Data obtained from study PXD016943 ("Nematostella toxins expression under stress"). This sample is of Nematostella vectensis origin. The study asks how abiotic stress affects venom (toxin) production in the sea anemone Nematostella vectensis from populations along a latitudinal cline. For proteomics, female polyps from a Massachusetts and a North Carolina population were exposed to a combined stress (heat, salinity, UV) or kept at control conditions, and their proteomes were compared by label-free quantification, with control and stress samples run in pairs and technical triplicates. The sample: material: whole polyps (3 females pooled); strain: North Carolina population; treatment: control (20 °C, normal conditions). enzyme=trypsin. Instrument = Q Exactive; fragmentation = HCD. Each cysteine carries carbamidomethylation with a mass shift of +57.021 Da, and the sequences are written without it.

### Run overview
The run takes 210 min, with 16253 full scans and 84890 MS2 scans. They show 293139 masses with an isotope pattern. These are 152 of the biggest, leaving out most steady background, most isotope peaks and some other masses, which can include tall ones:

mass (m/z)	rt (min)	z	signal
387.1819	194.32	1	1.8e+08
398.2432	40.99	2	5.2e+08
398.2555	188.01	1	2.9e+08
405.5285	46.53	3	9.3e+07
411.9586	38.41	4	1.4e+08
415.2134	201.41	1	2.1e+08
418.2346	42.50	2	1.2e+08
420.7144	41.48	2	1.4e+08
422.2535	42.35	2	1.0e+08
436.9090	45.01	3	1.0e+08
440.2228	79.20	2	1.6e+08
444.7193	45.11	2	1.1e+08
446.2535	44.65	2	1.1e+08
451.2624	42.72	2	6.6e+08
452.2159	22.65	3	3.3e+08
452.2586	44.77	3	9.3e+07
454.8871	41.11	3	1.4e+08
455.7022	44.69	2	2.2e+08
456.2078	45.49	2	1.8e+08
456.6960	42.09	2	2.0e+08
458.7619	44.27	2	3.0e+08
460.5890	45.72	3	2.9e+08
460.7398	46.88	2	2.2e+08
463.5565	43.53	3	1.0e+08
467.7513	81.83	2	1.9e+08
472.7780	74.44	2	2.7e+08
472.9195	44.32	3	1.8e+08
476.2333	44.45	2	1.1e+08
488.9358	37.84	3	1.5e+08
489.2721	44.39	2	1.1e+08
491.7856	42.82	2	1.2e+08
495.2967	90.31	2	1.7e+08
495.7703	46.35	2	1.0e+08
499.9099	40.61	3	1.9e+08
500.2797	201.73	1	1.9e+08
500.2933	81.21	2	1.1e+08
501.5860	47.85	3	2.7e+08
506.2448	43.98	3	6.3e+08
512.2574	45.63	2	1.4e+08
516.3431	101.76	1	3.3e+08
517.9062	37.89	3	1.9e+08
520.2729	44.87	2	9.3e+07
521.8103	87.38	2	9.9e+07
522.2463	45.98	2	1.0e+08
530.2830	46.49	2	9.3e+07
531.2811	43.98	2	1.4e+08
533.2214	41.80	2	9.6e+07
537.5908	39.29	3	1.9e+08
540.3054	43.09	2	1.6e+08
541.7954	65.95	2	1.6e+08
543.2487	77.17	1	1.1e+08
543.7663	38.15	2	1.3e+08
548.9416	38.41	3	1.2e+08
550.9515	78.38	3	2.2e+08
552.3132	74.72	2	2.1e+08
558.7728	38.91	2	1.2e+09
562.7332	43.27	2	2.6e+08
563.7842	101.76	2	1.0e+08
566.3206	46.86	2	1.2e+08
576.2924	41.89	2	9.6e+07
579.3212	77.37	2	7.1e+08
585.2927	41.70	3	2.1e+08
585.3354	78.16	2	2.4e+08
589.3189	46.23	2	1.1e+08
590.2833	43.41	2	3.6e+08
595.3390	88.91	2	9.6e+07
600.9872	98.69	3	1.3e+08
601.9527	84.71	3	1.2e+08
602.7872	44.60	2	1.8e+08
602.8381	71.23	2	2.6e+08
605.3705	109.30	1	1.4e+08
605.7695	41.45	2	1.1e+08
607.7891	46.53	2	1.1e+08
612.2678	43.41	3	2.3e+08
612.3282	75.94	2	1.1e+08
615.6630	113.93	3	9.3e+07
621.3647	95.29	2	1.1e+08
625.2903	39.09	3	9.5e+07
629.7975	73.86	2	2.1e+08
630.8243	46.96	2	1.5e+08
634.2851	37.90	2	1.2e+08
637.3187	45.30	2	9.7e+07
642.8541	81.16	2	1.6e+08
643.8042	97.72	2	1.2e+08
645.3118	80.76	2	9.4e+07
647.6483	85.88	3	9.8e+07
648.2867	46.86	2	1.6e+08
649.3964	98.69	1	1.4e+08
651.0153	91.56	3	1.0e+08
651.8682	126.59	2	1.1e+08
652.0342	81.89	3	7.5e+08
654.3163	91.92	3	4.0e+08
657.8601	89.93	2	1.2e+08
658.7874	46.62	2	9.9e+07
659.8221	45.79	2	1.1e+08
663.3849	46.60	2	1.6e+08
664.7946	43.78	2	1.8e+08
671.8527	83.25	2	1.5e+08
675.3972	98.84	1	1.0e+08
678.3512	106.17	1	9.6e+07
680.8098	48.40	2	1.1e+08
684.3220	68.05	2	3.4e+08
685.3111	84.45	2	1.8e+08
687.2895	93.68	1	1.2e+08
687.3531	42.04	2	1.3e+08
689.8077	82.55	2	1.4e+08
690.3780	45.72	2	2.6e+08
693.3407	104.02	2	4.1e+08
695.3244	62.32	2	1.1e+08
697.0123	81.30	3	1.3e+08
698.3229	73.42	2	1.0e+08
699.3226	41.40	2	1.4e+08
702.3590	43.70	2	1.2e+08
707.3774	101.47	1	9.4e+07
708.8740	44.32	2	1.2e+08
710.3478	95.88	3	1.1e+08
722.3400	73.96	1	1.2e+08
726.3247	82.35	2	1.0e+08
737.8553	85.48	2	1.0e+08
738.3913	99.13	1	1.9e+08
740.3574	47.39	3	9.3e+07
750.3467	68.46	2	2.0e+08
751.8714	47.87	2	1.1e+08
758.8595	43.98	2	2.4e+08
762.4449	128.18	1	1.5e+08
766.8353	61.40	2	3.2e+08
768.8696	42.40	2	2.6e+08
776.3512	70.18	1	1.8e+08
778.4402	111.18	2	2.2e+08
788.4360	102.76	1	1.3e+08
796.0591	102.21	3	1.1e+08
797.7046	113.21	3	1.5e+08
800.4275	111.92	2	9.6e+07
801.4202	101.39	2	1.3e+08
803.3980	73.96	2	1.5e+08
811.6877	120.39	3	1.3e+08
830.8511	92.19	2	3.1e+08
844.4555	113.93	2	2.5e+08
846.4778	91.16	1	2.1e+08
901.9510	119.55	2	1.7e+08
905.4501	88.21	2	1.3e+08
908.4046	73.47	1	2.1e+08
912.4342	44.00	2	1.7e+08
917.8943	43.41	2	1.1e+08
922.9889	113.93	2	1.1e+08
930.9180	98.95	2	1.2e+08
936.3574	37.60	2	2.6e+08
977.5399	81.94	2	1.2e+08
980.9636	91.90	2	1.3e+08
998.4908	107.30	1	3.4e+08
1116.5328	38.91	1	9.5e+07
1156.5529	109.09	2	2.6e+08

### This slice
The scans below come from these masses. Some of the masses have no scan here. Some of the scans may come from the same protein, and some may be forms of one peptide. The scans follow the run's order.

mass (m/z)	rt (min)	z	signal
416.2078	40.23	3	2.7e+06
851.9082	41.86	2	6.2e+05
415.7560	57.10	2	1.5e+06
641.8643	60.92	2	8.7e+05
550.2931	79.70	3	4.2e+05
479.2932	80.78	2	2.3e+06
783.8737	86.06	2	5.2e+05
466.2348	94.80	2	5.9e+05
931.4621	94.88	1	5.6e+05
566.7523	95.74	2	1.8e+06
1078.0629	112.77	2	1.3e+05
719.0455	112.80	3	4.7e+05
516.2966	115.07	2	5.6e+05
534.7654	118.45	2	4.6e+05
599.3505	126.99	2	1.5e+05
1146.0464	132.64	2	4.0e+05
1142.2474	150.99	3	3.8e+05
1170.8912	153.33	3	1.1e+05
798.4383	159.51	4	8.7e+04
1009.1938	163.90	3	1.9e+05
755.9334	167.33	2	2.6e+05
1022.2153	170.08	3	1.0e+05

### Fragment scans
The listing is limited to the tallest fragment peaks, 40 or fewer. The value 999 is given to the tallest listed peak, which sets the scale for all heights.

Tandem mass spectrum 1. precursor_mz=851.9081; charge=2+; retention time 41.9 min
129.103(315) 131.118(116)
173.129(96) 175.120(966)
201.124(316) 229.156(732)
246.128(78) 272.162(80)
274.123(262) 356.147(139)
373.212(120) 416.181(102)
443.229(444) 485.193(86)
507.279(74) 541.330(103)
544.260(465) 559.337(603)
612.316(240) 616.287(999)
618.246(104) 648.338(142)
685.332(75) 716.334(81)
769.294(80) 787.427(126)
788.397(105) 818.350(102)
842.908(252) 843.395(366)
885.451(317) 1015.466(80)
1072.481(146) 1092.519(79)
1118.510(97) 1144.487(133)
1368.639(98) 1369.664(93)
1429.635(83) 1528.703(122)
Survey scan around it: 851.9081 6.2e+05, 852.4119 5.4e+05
Proposed peptide: SLATQDSDNPDLRDR (confidence 0.99)
Source protein: AP complex subunit beta (NEMVEDRAFT_v1g190491, A7SJK8)
Peak identities: 173.129 (a2), 175.120 (y1), 201.124 (b2), 272.162 (b3), 373.212 (b4), 416.181 (ATQD internal), 443.229 (y7(2+)), 541.330 (y4-H2O), 544.260 (y9(2+)), 559.337 (y4), 616.287 (b6), 716.334 (y12(2+)), 818.350 (b8), 842.908 (precursor-H2O(2+)), 843.395 (precursor-NH3(2+)), 885.451 (y7), 1144.487 (b11), 1528.703 (b14)

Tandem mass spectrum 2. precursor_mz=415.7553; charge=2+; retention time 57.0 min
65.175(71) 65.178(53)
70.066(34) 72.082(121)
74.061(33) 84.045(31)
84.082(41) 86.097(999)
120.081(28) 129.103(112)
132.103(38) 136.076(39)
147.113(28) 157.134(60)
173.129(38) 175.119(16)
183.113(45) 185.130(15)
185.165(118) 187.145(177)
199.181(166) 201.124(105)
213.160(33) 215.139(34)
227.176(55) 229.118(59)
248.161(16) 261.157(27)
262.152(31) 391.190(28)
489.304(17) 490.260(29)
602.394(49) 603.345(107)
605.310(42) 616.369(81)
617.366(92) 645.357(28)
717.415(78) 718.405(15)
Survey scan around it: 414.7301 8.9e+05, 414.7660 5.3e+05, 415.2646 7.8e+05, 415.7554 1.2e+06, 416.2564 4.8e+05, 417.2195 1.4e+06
Proposed peptide: LDLIQTK (confidence 0.80)
Source protein: AP complex subunit beta (NEMVEDRAFT_v1g190491, A7SJK8), if the peptide is right
Peak identities: 74.061 (T immonium), 84.045 (Q-NH3 immonium), 84.082 (K-NH3 immonium), 86.097 (L/I immonium), 129.103 (y1-H2O), 147.113 (y1), 199.181 (LI-CO internal), 201.124 (a2), 227.176 (LI internal), 229.118 (b2), 248.161 (y2), 489.304 (y4), 602.394 (y5), 717.415 (y6)

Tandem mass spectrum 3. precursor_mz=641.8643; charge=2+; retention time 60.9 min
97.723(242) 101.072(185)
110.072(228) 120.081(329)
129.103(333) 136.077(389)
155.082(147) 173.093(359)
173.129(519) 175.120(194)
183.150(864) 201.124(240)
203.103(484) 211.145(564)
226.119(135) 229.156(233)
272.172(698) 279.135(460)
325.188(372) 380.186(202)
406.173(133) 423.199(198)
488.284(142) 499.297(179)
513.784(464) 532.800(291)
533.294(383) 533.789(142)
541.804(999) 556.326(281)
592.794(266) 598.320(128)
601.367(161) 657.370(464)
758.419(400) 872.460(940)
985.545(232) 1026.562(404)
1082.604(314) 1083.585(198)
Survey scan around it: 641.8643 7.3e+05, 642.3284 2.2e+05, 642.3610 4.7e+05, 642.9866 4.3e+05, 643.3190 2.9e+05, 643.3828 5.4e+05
Proposed peptide: SLPLNTTGPVQR (confidence 0.99)
Source protein: AP complex subunit beta (NEMVEDRAFT_v1g190491, A7SJK8)
Peak identities: 101.072 (Q immonium), 173.129 (a2), 175.120 (y1), 201.124 (b2), 325.188 (PLN internal), 499.297 (y4), 532.800 (y10-H2O(2+)), 533.294 (y10-NH3(2+)), 541.804 (y10(2+)), 556.326 (y5), 657.370 (y6), 758.419 (y7), 872.460 (y8), 985.545 (y9), 1082.604 (y10)

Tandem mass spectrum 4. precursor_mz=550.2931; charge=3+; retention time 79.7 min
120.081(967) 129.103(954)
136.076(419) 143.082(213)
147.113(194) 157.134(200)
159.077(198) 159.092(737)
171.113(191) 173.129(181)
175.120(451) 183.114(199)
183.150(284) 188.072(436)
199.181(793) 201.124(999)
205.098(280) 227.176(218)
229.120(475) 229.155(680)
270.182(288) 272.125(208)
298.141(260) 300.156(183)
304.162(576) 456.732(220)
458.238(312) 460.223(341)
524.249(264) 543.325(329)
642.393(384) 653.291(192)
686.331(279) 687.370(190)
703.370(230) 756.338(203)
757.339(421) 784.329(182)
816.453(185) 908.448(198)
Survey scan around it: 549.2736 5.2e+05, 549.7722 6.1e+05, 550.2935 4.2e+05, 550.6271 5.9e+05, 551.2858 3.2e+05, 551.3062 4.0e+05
Proposed peptide: ILDSLAQYTPKDER (confidence 0.60)
Source protein: AP complex subunit beta (NEMVEDRAFT_v1g190491, A7SJK8), if the peptide is right
Peak identities: 136.076 (Y immonium), 175.120 (y1), 199.181 (a2), 227.176 (b2), 304.162 (y2), 908.448 (y7)

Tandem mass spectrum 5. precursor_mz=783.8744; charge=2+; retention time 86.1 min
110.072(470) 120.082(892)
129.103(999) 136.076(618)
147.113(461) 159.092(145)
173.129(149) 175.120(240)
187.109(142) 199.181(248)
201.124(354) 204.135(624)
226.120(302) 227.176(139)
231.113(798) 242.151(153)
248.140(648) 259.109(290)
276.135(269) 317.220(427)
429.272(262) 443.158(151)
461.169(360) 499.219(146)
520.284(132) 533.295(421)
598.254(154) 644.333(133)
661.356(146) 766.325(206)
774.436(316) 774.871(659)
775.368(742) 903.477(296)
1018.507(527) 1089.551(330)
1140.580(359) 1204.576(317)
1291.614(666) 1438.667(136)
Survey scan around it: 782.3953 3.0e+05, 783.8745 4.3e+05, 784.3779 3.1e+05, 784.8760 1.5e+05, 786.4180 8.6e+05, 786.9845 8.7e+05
Proposed peptide: QFSDADEIQSELGK (confidence 0.99)
Source protein: Coiled-coil domain-containing protein 62 (NEMVEDRAFT_v1g211135, A7SER5)
Peak identities: 120.082 (F immonium), 129.103 (y1-H2O), 147.113 (y1), 187.109 (y2-NH3), 204.135 (y2), 242.151 (IQ internal), 248.140 (a2), 259.109 (b2-NH3), 276.135 (b2), 317.220 (y3), 461.169 (b4-NH3), 533.295 (y5), 644.333 (y6-NH3), 661.356 (y6), 774.436 (y7), 774.871 (precursor-H2O(2+)), 775.368 (precursor-NH3(2+)), 903.477 (y8), 1018.507 (y9), 1089.551 (y10), 1204.576 (y11), 1291.614 (y12), 1438.667 (y13)

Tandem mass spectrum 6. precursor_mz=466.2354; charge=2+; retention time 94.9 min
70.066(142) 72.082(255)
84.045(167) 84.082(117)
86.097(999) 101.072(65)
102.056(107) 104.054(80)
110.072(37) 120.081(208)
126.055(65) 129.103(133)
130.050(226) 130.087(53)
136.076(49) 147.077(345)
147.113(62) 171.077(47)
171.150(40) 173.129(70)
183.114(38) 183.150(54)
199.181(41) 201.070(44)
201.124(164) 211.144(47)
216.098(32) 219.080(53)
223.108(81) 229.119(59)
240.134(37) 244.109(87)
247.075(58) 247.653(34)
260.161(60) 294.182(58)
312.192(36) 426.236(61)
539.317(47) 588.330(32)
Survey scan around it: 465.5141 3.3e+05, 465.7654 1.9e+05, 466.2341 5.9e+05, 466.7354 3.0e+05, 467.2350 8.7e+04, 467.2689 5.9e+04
Proposed peptide: MDPLTNLQ (confidence 0.95)
Source protein: AP complex subunit beta (NEMVEDRAFT_v1g190491, A7SJK8)
Peak identities: 70.066 (P immonium), 84.045 (Q-NH3 immonium), 86.097 (L/I immonium), 101.072 (Q immonium), 104.054 (M immonium), 130.050 (y1-NH3), 147.077 (y1), 183.150 (PL-CO internal), 211.144 (PL internal), 216.098 (TN internal), 219.080 (a2), 247.075 (b2), 260.161 (y2), 294.182 (PLT-H2O internal), 312.192 (PLT internal), 426.236 (PLTN internal), 539.317 (PLTNL internal), 588.330 (y5)

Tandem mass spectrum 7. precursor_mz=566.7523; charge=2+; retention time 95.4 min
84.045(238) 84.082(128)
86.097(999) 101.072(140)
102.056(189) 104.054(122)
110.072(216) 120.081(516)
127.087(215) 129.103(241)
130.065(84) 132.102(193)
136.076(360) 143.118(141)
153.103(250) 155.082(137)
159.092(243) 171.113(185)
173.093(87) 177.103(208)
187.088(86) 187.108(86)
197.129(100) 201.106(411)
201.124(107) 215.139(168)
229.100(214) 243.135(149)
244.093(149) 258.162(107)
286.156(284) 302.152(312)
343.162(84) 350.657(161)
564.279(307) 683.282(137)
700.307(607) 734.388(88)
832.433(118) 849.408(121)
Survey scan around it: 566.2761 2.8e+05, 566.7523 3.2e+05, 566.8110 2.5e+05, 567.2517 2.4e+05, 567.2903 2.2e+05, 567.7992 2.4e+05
Proposed peptide: not identified

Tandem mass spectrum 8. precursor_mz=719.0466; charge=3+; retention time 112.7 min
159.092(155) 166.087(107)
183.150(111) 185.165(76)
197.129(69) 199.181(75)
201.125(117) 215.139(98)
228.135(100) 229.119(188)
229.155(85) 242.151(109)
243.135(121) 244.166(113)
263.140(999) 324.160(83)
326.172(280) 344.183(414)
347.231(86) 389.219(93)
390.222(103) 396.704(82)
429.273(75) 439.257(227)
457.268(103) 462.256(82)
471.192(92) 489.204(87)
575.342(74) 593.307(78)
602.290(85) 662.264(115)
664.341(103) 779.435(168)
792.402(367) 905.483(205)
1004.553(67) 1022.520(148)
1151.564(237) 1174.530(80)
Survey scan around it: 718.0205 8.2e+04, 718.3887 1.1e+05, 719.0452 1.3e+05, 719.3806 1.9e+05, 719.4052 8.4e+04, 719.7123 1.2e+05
Proposed peptide: LHDINAQLVEDQGFLDSLK (confidence 0.98)
Source protein: AP complex subunit beta (NEMVEDRAFT_v1g190491, A7SJK8)
Peak identities: 324.160 (b6-NH3(2+)), 347.231 (y3), 390.222 (y7(2+)), 396.704 (b7(2+)), 462.256 (y4), 575.342 (y5), 593.307 (b5), 664.341 (b6), 779.435 (y7), 792.402 (b7), 905.483 (b8), 1004.553 (b9), 1022.520 (y9), 1151.564 (y10)

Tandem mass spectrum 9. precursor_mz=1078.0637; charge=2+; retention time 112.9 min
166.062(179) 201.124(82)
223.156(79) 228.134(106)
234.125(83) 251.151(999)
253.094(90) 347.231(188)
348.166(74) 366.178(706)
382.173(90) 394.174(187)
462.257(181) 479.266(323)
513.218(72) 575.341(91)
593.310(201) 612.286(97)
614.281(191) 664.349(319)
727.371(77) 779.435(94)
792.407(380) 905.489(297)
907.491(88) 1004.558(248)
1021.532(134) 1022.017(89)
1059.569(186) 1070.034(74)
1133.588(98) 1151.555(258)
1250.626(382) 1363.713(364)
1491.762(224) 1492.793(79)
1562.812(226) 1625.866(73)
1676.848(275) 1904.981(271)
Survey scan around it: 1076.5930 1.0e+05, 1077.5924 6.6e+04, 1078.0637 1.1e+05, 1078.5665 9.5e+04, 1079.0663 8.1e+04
The same neutral mass as scan 8, at another charge and at about the same time. The peaks in common include scan 8's b7, b8, b9, y3, y4, y5, y7 and y10.
Proposed peptide: LHDINAQLVEDQGFLDSLK (confidence 0.99)
Source protein: AP complex subunit beta (NEMVEDRAFT_v1g190491, A7SJK8)
Peak identities: 201.124 (SL internal), 223.156 (a2), 228.134 (IN internal), 251.151 (b2), 253.094 (HD internal), 347.231 (y3), 348.166 (b3-H2O), 366.178 (b3), 462.257 (y4), 479.266 (b4), 575.341 (y5), 593.310 (b5), 664.349 (b6), 779.435 (y7), 792.407 (b7), 905.489 (b8), 907.491 (y8), 1004.558 (b9), 1021.532 (y18(2+)), 1133.588 (b10), 1151.555 (y10), 1250.626 (y11), 1363.713 (y12), 1491.762 (y13), 1562.812 (y14), 1676.848 (y15), 1904.981 (y17)

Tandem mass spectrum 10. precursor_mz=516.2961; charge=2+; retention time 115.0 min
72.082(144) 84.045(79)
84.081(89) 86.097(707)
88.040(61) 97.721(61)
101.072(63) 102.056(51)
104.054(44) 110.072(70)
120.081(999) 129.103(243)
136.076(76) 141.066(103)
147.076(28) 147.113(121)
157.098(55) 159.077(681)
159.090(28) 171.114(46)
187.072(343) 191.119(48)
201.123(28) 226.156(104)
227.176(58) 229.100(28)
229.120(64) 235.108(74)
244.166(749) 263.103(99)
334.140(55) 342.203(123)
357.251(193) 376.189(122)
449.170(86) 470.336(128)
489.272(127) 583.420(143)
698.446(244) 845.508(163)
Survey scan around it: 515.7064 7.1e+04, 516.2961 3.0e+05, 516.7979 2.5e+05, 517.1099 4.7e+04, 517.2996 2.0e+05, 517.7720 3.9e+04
Proposed peptide: DAFDIILPK (confidence 0.99)
Source protein: Adenylosuccinate lyase (NEMVEDRAFT_v1g182082, A7RUF4)
Peak identities: 84.081 (K-NH3 immonium), 86.097 (L/I immonium), 88.040 (a1), 120.081 (F immonium), 129.103 (y1-H2O), 147.113 (y1), 159.077 (a2), 187.072 (b2), 201.123 (DI-CO internal), 226.156 (y2-H2O), 227.176 (II internal), 229.120 (DI internal), 235.108 (FD-CO internal), 244.166 (y2), 263.103 (FD internal), 334.140 (b3), 342.203 (DII internal), 357.251 (y3), 376.189 (FDI internal), 449.170 (b4), 470.336 (y4), 489.272 (FDII internal), 583.420 (y5), 698.446 (y6), 845.508 (y7)

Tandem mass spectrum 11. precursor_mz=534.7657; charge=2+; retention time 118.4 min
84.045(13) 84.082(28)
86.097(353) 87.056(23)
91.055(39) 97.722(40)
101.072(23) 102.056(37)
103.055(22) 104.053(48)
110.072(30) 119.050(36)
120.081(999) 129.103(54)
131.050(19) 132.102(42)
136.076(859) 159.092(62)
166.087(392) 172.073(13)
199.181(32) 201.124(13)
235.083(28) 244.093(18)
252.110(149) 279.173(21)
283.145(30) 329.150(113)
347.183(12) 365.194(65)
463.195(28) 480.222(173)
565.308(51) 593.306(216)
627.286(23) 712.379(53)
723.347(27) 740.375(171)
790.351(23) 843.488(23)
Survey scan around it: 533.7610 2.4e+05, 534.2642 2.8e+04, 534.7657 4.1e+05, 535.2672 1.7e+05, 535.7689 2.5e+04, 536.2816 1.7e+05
Proposed peptide: NHLDIFYF (confidence 0.99)
Source protein: AP complex subunit beta (NEMVEDRAFT_v1g190491, A7SJK8)
Peak identities: 86.097 (L/I immonium), 87.056 (a1), 110.072 (H immonium), 120.081 (F immonium), 136.076 (Y immonium), 166.087 (y1), 235.083 (b2-NH3), 252.110 (b2), 329.150 (y2), 347.183 (b3-H2O), 365.194 (b3), 463.195 (b4-NH3), 480.222 (b4), 565.308 (a5), 593.306 (b5), 712.379 (a6), 723.347 (b6-NH3), 740.375 (b6)

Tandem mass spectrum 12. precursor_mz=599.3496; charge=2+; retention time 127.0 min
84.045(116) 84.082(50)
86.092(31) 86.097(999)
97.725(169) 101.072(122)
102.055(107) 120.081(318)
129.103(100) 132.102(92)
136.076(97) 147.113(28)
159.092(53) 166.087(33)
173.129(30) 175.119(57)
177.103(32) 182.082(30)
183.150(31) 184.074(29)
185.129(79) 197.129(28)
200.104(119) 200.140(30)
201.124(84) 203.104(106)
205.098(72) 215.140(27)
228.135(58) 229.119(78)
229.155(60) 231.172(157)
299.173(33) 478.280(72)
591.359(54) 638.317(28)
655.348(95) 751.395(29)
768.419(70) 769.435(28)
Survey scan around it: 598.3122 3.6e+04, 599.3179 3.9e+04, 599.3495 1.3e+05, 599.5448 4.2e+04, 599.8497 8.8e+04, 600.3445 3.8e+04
Proposed peptide: LANELNIAQVL (confidence 0.99)
Source protein: AP complex subunit beta (NEMVEDRAFT_v1g190491, A7SJK8)
Peak identities: 84.045 (E-H2O immonium), 86.097 (L/I immonium), 101.072 (Q immonium), 102.055 (E immonium), 132.102 (y1), 185.129 (b2), 200.104 (AQ internal), 200.140 (LN-CO internal), 228.135 (LN internal), 231.172 (y2), 299.173 (b3), 638.317 (b6-NH3), 655.348 (b6), 751.395 (b7-NH3), 768.419 (b7)

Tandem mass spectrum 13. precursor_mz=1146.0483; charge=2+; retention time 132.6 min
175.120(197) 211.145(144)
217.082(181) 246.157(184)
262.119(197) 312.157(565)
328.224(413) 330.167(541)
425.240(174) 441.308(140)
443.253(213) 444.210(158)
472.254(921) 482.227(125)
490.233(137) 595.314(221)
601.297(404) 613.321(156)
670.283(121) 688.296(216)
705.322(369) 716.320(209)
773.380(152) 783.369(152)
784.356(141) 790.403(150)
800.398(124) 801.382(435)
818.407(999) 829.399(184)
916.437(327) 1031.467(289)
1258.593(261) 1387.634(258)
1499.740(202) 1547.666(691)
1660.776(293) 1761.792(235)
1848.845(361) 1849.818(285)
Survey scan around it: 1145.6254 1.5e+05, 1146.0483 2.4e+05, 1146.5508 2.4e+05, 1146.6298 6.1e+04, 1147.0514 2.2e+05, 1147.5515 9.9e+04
Proposed peptide: ESIISTLCENLDSLDEPEAR (confidence 0.99)
Source protein: AP complex subunit beta (NEMVEDRAFT_v1g190491, A7SJK8)
Peak identities: 175.120 (y1), 217.082 (b2), 246.157 (y2), 312.157 (b3-H2O), 330.167 (b3), 425.240 (b4-H2O), 443.253 (b4), 472.254 (y4), 601.297 (y5), 613.321 (b6-H2O), 716.320 (y6), 829.399 (y7), 916.437 (y8), 1031.467 (y9), 1258.593 (y11), 1387.634 (y12), 1547.666 (y13), 1660.776 (y14), 1761.792 (y15), 1848.845 (y16)

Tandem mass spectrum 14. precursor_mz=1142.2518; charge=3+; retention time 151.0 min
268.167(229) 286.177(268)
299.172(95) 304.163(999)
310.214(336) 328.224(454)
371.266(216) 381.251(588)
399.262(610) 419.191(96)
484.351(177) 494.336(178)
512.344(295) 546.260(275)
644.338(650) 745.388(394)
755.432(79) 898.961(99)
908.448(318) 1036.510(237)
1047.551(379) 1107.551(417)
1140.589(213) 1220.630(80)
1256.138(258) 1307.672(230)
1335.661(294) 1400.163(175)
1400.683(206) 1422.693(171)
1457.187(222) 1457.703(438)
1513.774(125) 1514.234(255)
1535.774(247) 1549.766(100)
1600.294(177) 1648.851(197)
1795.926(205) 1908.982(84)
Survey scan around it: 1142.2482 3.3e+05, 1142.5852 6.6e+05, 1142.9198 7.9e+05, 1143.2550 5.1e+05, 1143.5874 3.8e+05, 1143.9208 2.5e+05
Proposed peptide: LLTALNECTEWGQIFILDSLAQYTPKDER (confidence 0.99)
Source protein: AP complex subunit beta (NEMVEDRAFT_v1g190491, A7SJK8)
Peak identities: 268.167 (LTA-H2O internal), 286.177 (LTA internal), 299.172 (ALN internal), 304.163 (y2), 310.214 (b3-H2O), 328.224 (b3), 371.266 (a4), 381.251 (b4-H2O), 399.262 (b4), 419.191 (y3), 484.351 (a5), 494.336 (b5-H2O), 512.344 (b5), 644.338 (y5), 745.388 (y6), 755.432 (b7), 908.448 (y7), 1036.510 (y8), 1047.551 (y18(2+)), 1107.551 (y9), 1140.589 (y19(2+)), 1220.630 (y10), 1307.672 (y11), 1335.661 (y22(2+)), 1400.163 (y23(2+)), 1422.693 (y12), 1457.187 (y24(2+)), 1535.774 (y13), 1648.851 (y14), 1795.926 (y15)

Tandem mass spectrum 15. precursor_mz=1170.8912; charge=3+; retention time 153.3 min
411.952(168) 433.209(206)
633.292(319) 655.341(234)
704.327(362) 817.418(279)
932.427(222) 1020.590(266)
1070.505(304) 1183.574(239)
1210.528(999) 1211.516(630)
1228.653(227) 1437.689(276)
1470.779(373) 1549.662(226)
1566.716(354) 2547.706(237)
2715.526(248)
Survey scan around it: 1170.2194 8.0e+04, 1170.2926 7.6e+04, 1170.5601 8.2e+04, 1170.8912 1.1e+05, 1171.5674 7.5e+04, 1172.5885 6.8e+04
Proposed peptide: ELGQNISAEQIAEMEANLENIDYDLAAEEER as its M+3 isotope (confidence 0.85)
Source protein: Adenylosuccinate lyase (NEMVEDRAFT_v1g182082, A7RUF4)
Peak identities: 433.209 (y3), 633.292 (y5), 655.341 (b6), 704.327 (y6), 817.418 (y7), 932.427 (y8), 1070.505 (b10), 1183.574 (b11), 1210.528 (y10), 1549.662 (y13-NH3), 1566.716 (y13)

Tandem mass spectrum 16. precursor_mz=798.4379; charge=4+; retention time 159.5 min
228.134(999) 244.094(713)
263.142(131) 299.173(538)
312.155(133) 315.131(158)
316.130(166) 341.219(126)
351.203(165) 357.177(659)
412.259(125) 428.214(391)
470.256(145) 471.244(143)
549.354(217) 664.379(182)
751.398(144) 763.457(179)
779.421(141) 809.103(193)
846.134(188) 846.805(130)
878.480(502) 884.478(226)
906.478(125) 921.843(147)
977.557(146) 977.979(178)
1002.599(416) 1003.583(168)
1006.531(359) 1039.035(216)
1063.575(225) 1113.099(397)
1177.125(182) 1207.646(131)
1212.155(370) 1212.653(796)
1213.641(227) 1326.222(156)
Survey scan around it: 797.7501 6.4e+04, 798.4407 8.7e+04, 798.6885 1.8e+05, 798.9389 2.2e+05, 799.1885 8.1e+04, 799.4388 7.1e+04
Proposed peptide: LANELNIAQVLAELKEYATEVDVDFVRK (confidence 0.90)
Source protein: AP complex subunit beta (NEMVEDRAFT_v1g190491, A7SJK8)
Peak identities: 299.173 (b3), 315.131 (ANE internal), 341.219 (LNI internal), 357.177 (NEL internal), 412.259 (LNIA internal), 428.214 (b4), 549.354 (y4), 664.379 (y5), 751.398 (b7-NH3), 763.457 (y6), 846.134 (y22(3+)), 878.480 (y7), 906.478 (y15(2+)), 921.843 (y24(3+)), 977.557 (y8), 1006.531 (y17(2+)), 1207.646 (y10), 1212.155 (y21(2+)), 1212.653 (y21(2+) isotope)

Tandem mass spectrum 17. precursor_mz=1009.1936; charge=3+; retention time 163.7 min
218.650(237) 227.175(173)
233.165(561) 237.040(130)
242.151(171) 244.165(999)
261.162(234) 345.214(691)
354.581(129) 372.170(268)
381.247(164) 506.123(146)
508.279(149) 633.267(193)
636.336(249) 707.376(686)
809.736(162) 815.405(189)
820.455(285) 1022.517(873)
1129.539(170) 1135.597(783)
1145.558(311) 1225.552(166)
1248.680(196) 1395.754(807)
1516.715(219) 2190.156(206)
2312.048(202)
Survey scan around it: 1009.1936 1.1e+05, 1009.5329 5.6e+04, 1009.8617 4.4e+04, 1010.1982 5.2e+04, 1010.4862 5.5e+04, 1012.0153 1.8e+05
Proposed peptide: LLTALNECTEWGQIFILDSLAQYTPK as its M+1 isotope (confidence 0.99)
Source protein: AP complex subunit beta (NEMVEDRAFT_v1g190491, A7SJK8)
Peak identities: 227.175 (b2), 233.165 (IF-CO internal), 242.151 (QI internal), 244.165 (y2), 261.162 (IF internal), 345.214 (y3), 372.170 (WGQ internal), 381.247 (b4-H2O), 508.279 (y4), 636.336 (y5), 707.376 (y6), 820.455 (y7), 1022.517 (y9), 1135.597 (y10), 1145.558 (b10), 1248.680 (y11), 1395.754 (y12), 1516.715 (b13)

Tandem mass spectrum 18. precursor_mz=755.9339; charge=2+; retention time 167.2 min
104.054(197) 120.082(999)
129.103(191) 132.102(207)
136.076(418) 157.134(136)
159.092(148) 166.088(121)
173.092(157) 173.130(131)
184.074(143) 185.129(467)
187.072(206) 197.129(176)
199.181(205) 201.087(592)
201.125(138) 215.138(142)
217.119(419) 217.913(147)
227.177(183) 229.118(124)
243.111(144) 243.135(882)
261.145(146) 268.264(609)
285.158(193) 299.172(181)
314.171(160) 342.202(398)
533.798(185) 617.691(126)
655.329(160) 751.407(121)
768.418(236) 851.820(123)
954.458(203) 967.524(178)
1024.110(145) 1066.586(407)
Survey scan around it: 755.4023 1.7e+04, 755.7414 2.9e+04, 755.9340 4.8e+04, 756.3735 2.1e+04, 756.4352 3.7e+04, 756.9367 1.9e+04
Against scan 12, the neutral mass is about 313.17 Da heavier. Shared peaks include scan 12's b2, b3, b7 and y1.
Proposed peptide: LANELNIAQVLAEL (confidence 0.99)
Source protein: AP complex subunit beta (NEMVEDRAFT_v1g190491, A7SJK8)
Peak identities: 132.102 (y1), 157.134 (a2), 185.129 (b2), 243.135 (y2-H2O), 261.145 (y2), 299.172 (b3), 314.171 (y3-H2O), 655.329 (b6), 751.407 (b7-NH3), 768.418 (b7), 967.524 (b9), 1066.586 (b10)

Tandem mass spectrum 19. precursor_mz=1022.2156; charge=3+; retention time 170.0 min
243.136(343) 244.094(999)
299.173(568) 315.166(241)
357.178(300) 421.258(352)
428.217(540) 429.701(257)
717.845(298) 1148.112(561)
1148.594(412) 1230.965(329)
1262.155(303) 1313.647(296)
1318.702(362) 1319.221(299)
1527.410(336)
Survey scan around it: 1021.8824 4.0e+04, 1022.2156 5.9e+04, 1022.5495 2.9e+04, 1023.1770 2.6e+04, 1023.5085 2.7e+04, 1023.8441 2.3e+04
Proposed peptide: LANELN(deam)IAQVLAELKEYATEVDVDFVR as its M+1 isotope (confidence 0.30); alternatively LANELNIAQVLAELKEYATEVDVDFVR as its M+2 isotope (confidence 0.15); alternatively LANELNIAQ(deam)VLAELKEYATEVDVDFVR as its M+1 isotope (confidence 0.10)
A deamidated peptide is hard to tell from a heavier isotope of the unmodified one.
Source protein: AP complex subunit beta (NEMVEDRAFT_v1g190491, A7SJK8), if the peptide is right
Peak identities (first sequence): 243.136 (EL internal), 244.094 (NE internal), 299.173 (b3), 357.178 (NEL internal), 421.258 (y3), 428.217 (b4), 1148.112 (y20(2+)), 1262.155 (y22(2+)), 1313.647 (y11), 1318.702 (y23(2+))

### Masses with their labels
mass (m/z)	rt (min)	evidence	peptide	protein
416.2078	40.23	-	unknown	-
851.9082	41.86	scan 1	SLATQDSDNPDLRDR	AP complex subunit beta (A7SJK8)
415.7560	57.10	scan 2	LDLIQTK (uncertain)	AP complex subunit beta (A7SJK8), if the peptide is right
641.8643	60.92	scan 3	SLPLNTTGPVQR	AP complex subunit beta (A7SJK8)
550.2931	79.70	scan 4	ILDSLAQYTPKDER (uncertain)	AP complex subunit beta (A7SJK8), if the peptide is right
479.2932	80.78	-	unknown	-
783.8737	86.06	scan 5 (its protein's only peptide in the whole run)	QFSDADEIQSELGK	Coiled-coil domain-containing protein 62 (A7SER5) (rests on one peptide)
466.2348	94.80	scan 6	MDPLTNLQ	AP complex subunit beta (A7SJK8)
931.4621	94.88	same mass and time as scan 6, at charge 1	MDPLTNLQ	AP complex subunit beta (A7SJK8)
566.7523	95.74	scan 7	unknown	-
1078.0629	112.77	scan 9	LHDINAQLVEDQGFLDSLK	AP complex subunit beta (A7SJK8)
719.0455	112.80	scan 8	LHDINAQLVEDQGFLDSLK	AP complex subunit beta (A7SJK8)
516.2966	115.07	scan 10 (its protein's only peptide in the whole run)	DAFDIILPK	Adenylosuccinate lyase (A7RUF4) (rests on one peptide)
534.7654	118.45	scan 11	NHLDIFYF	AP complex subunit beta (A7SJK8)
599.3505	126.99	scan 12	LANELNIAQVL	AP complex subunit beta (A7SJK8)
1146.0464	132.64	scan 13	ESIISTLCENLDSLDEPEAR	AP complex subunit beta (A7SJK8)
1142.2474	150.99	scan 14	LLTALNECTEWGQIFILDSLAQYTPKDER	AP complex subunit beta (A7SJK8)
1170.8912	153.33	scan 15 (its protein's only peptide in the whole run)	ELGQNISAEQIAEMEANLENIDYDLAAEEER as its M+3 isotope	Adenylosuccinate lyase (A7RUF4) (rests on one peptide)
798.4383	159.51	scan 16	LANELNIAQVLAELKEYATEVDVDFVRK	AP complex subunit beta (A7SJK8)
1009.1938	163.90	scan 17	LLTALNECTEWGQIFILDSLAQYTPK as its M+1 isotope	AP complex subunit beta (A7SJK8)
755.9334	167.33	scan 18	LANELNIAQVLAEL	AP complex subunit beta (A7SJK8)
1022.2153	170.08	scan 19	LANELN(deam)IAQVLAELKEYATEVDVDFVR as its M+1 isotope (only a guess)	AP complex subunit beta (A7SJK8), if the peptide is right

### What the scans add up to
- Scans 1, 3, 6, 8, 9, 11, 12, 13, 14, 16, 17 and 18: 11 peptides of AP complex subunit beta (NEMVEDRAFT_v1g190491, A7SJK8). These scans cover residues 148-166, 208-236, 346-373, 427-446, 509-523, 787-806 and 811-818 of its 882 residues. Scans 2, 4 and 19 may belong here too.
- Scans 10 and 15: 2 peptides of Adenylosuccinate lyase (NEMVEDRAFT_v1g182082, A7RUF4). These scans cover residues 51-81 and 125-133 of its 483 residues.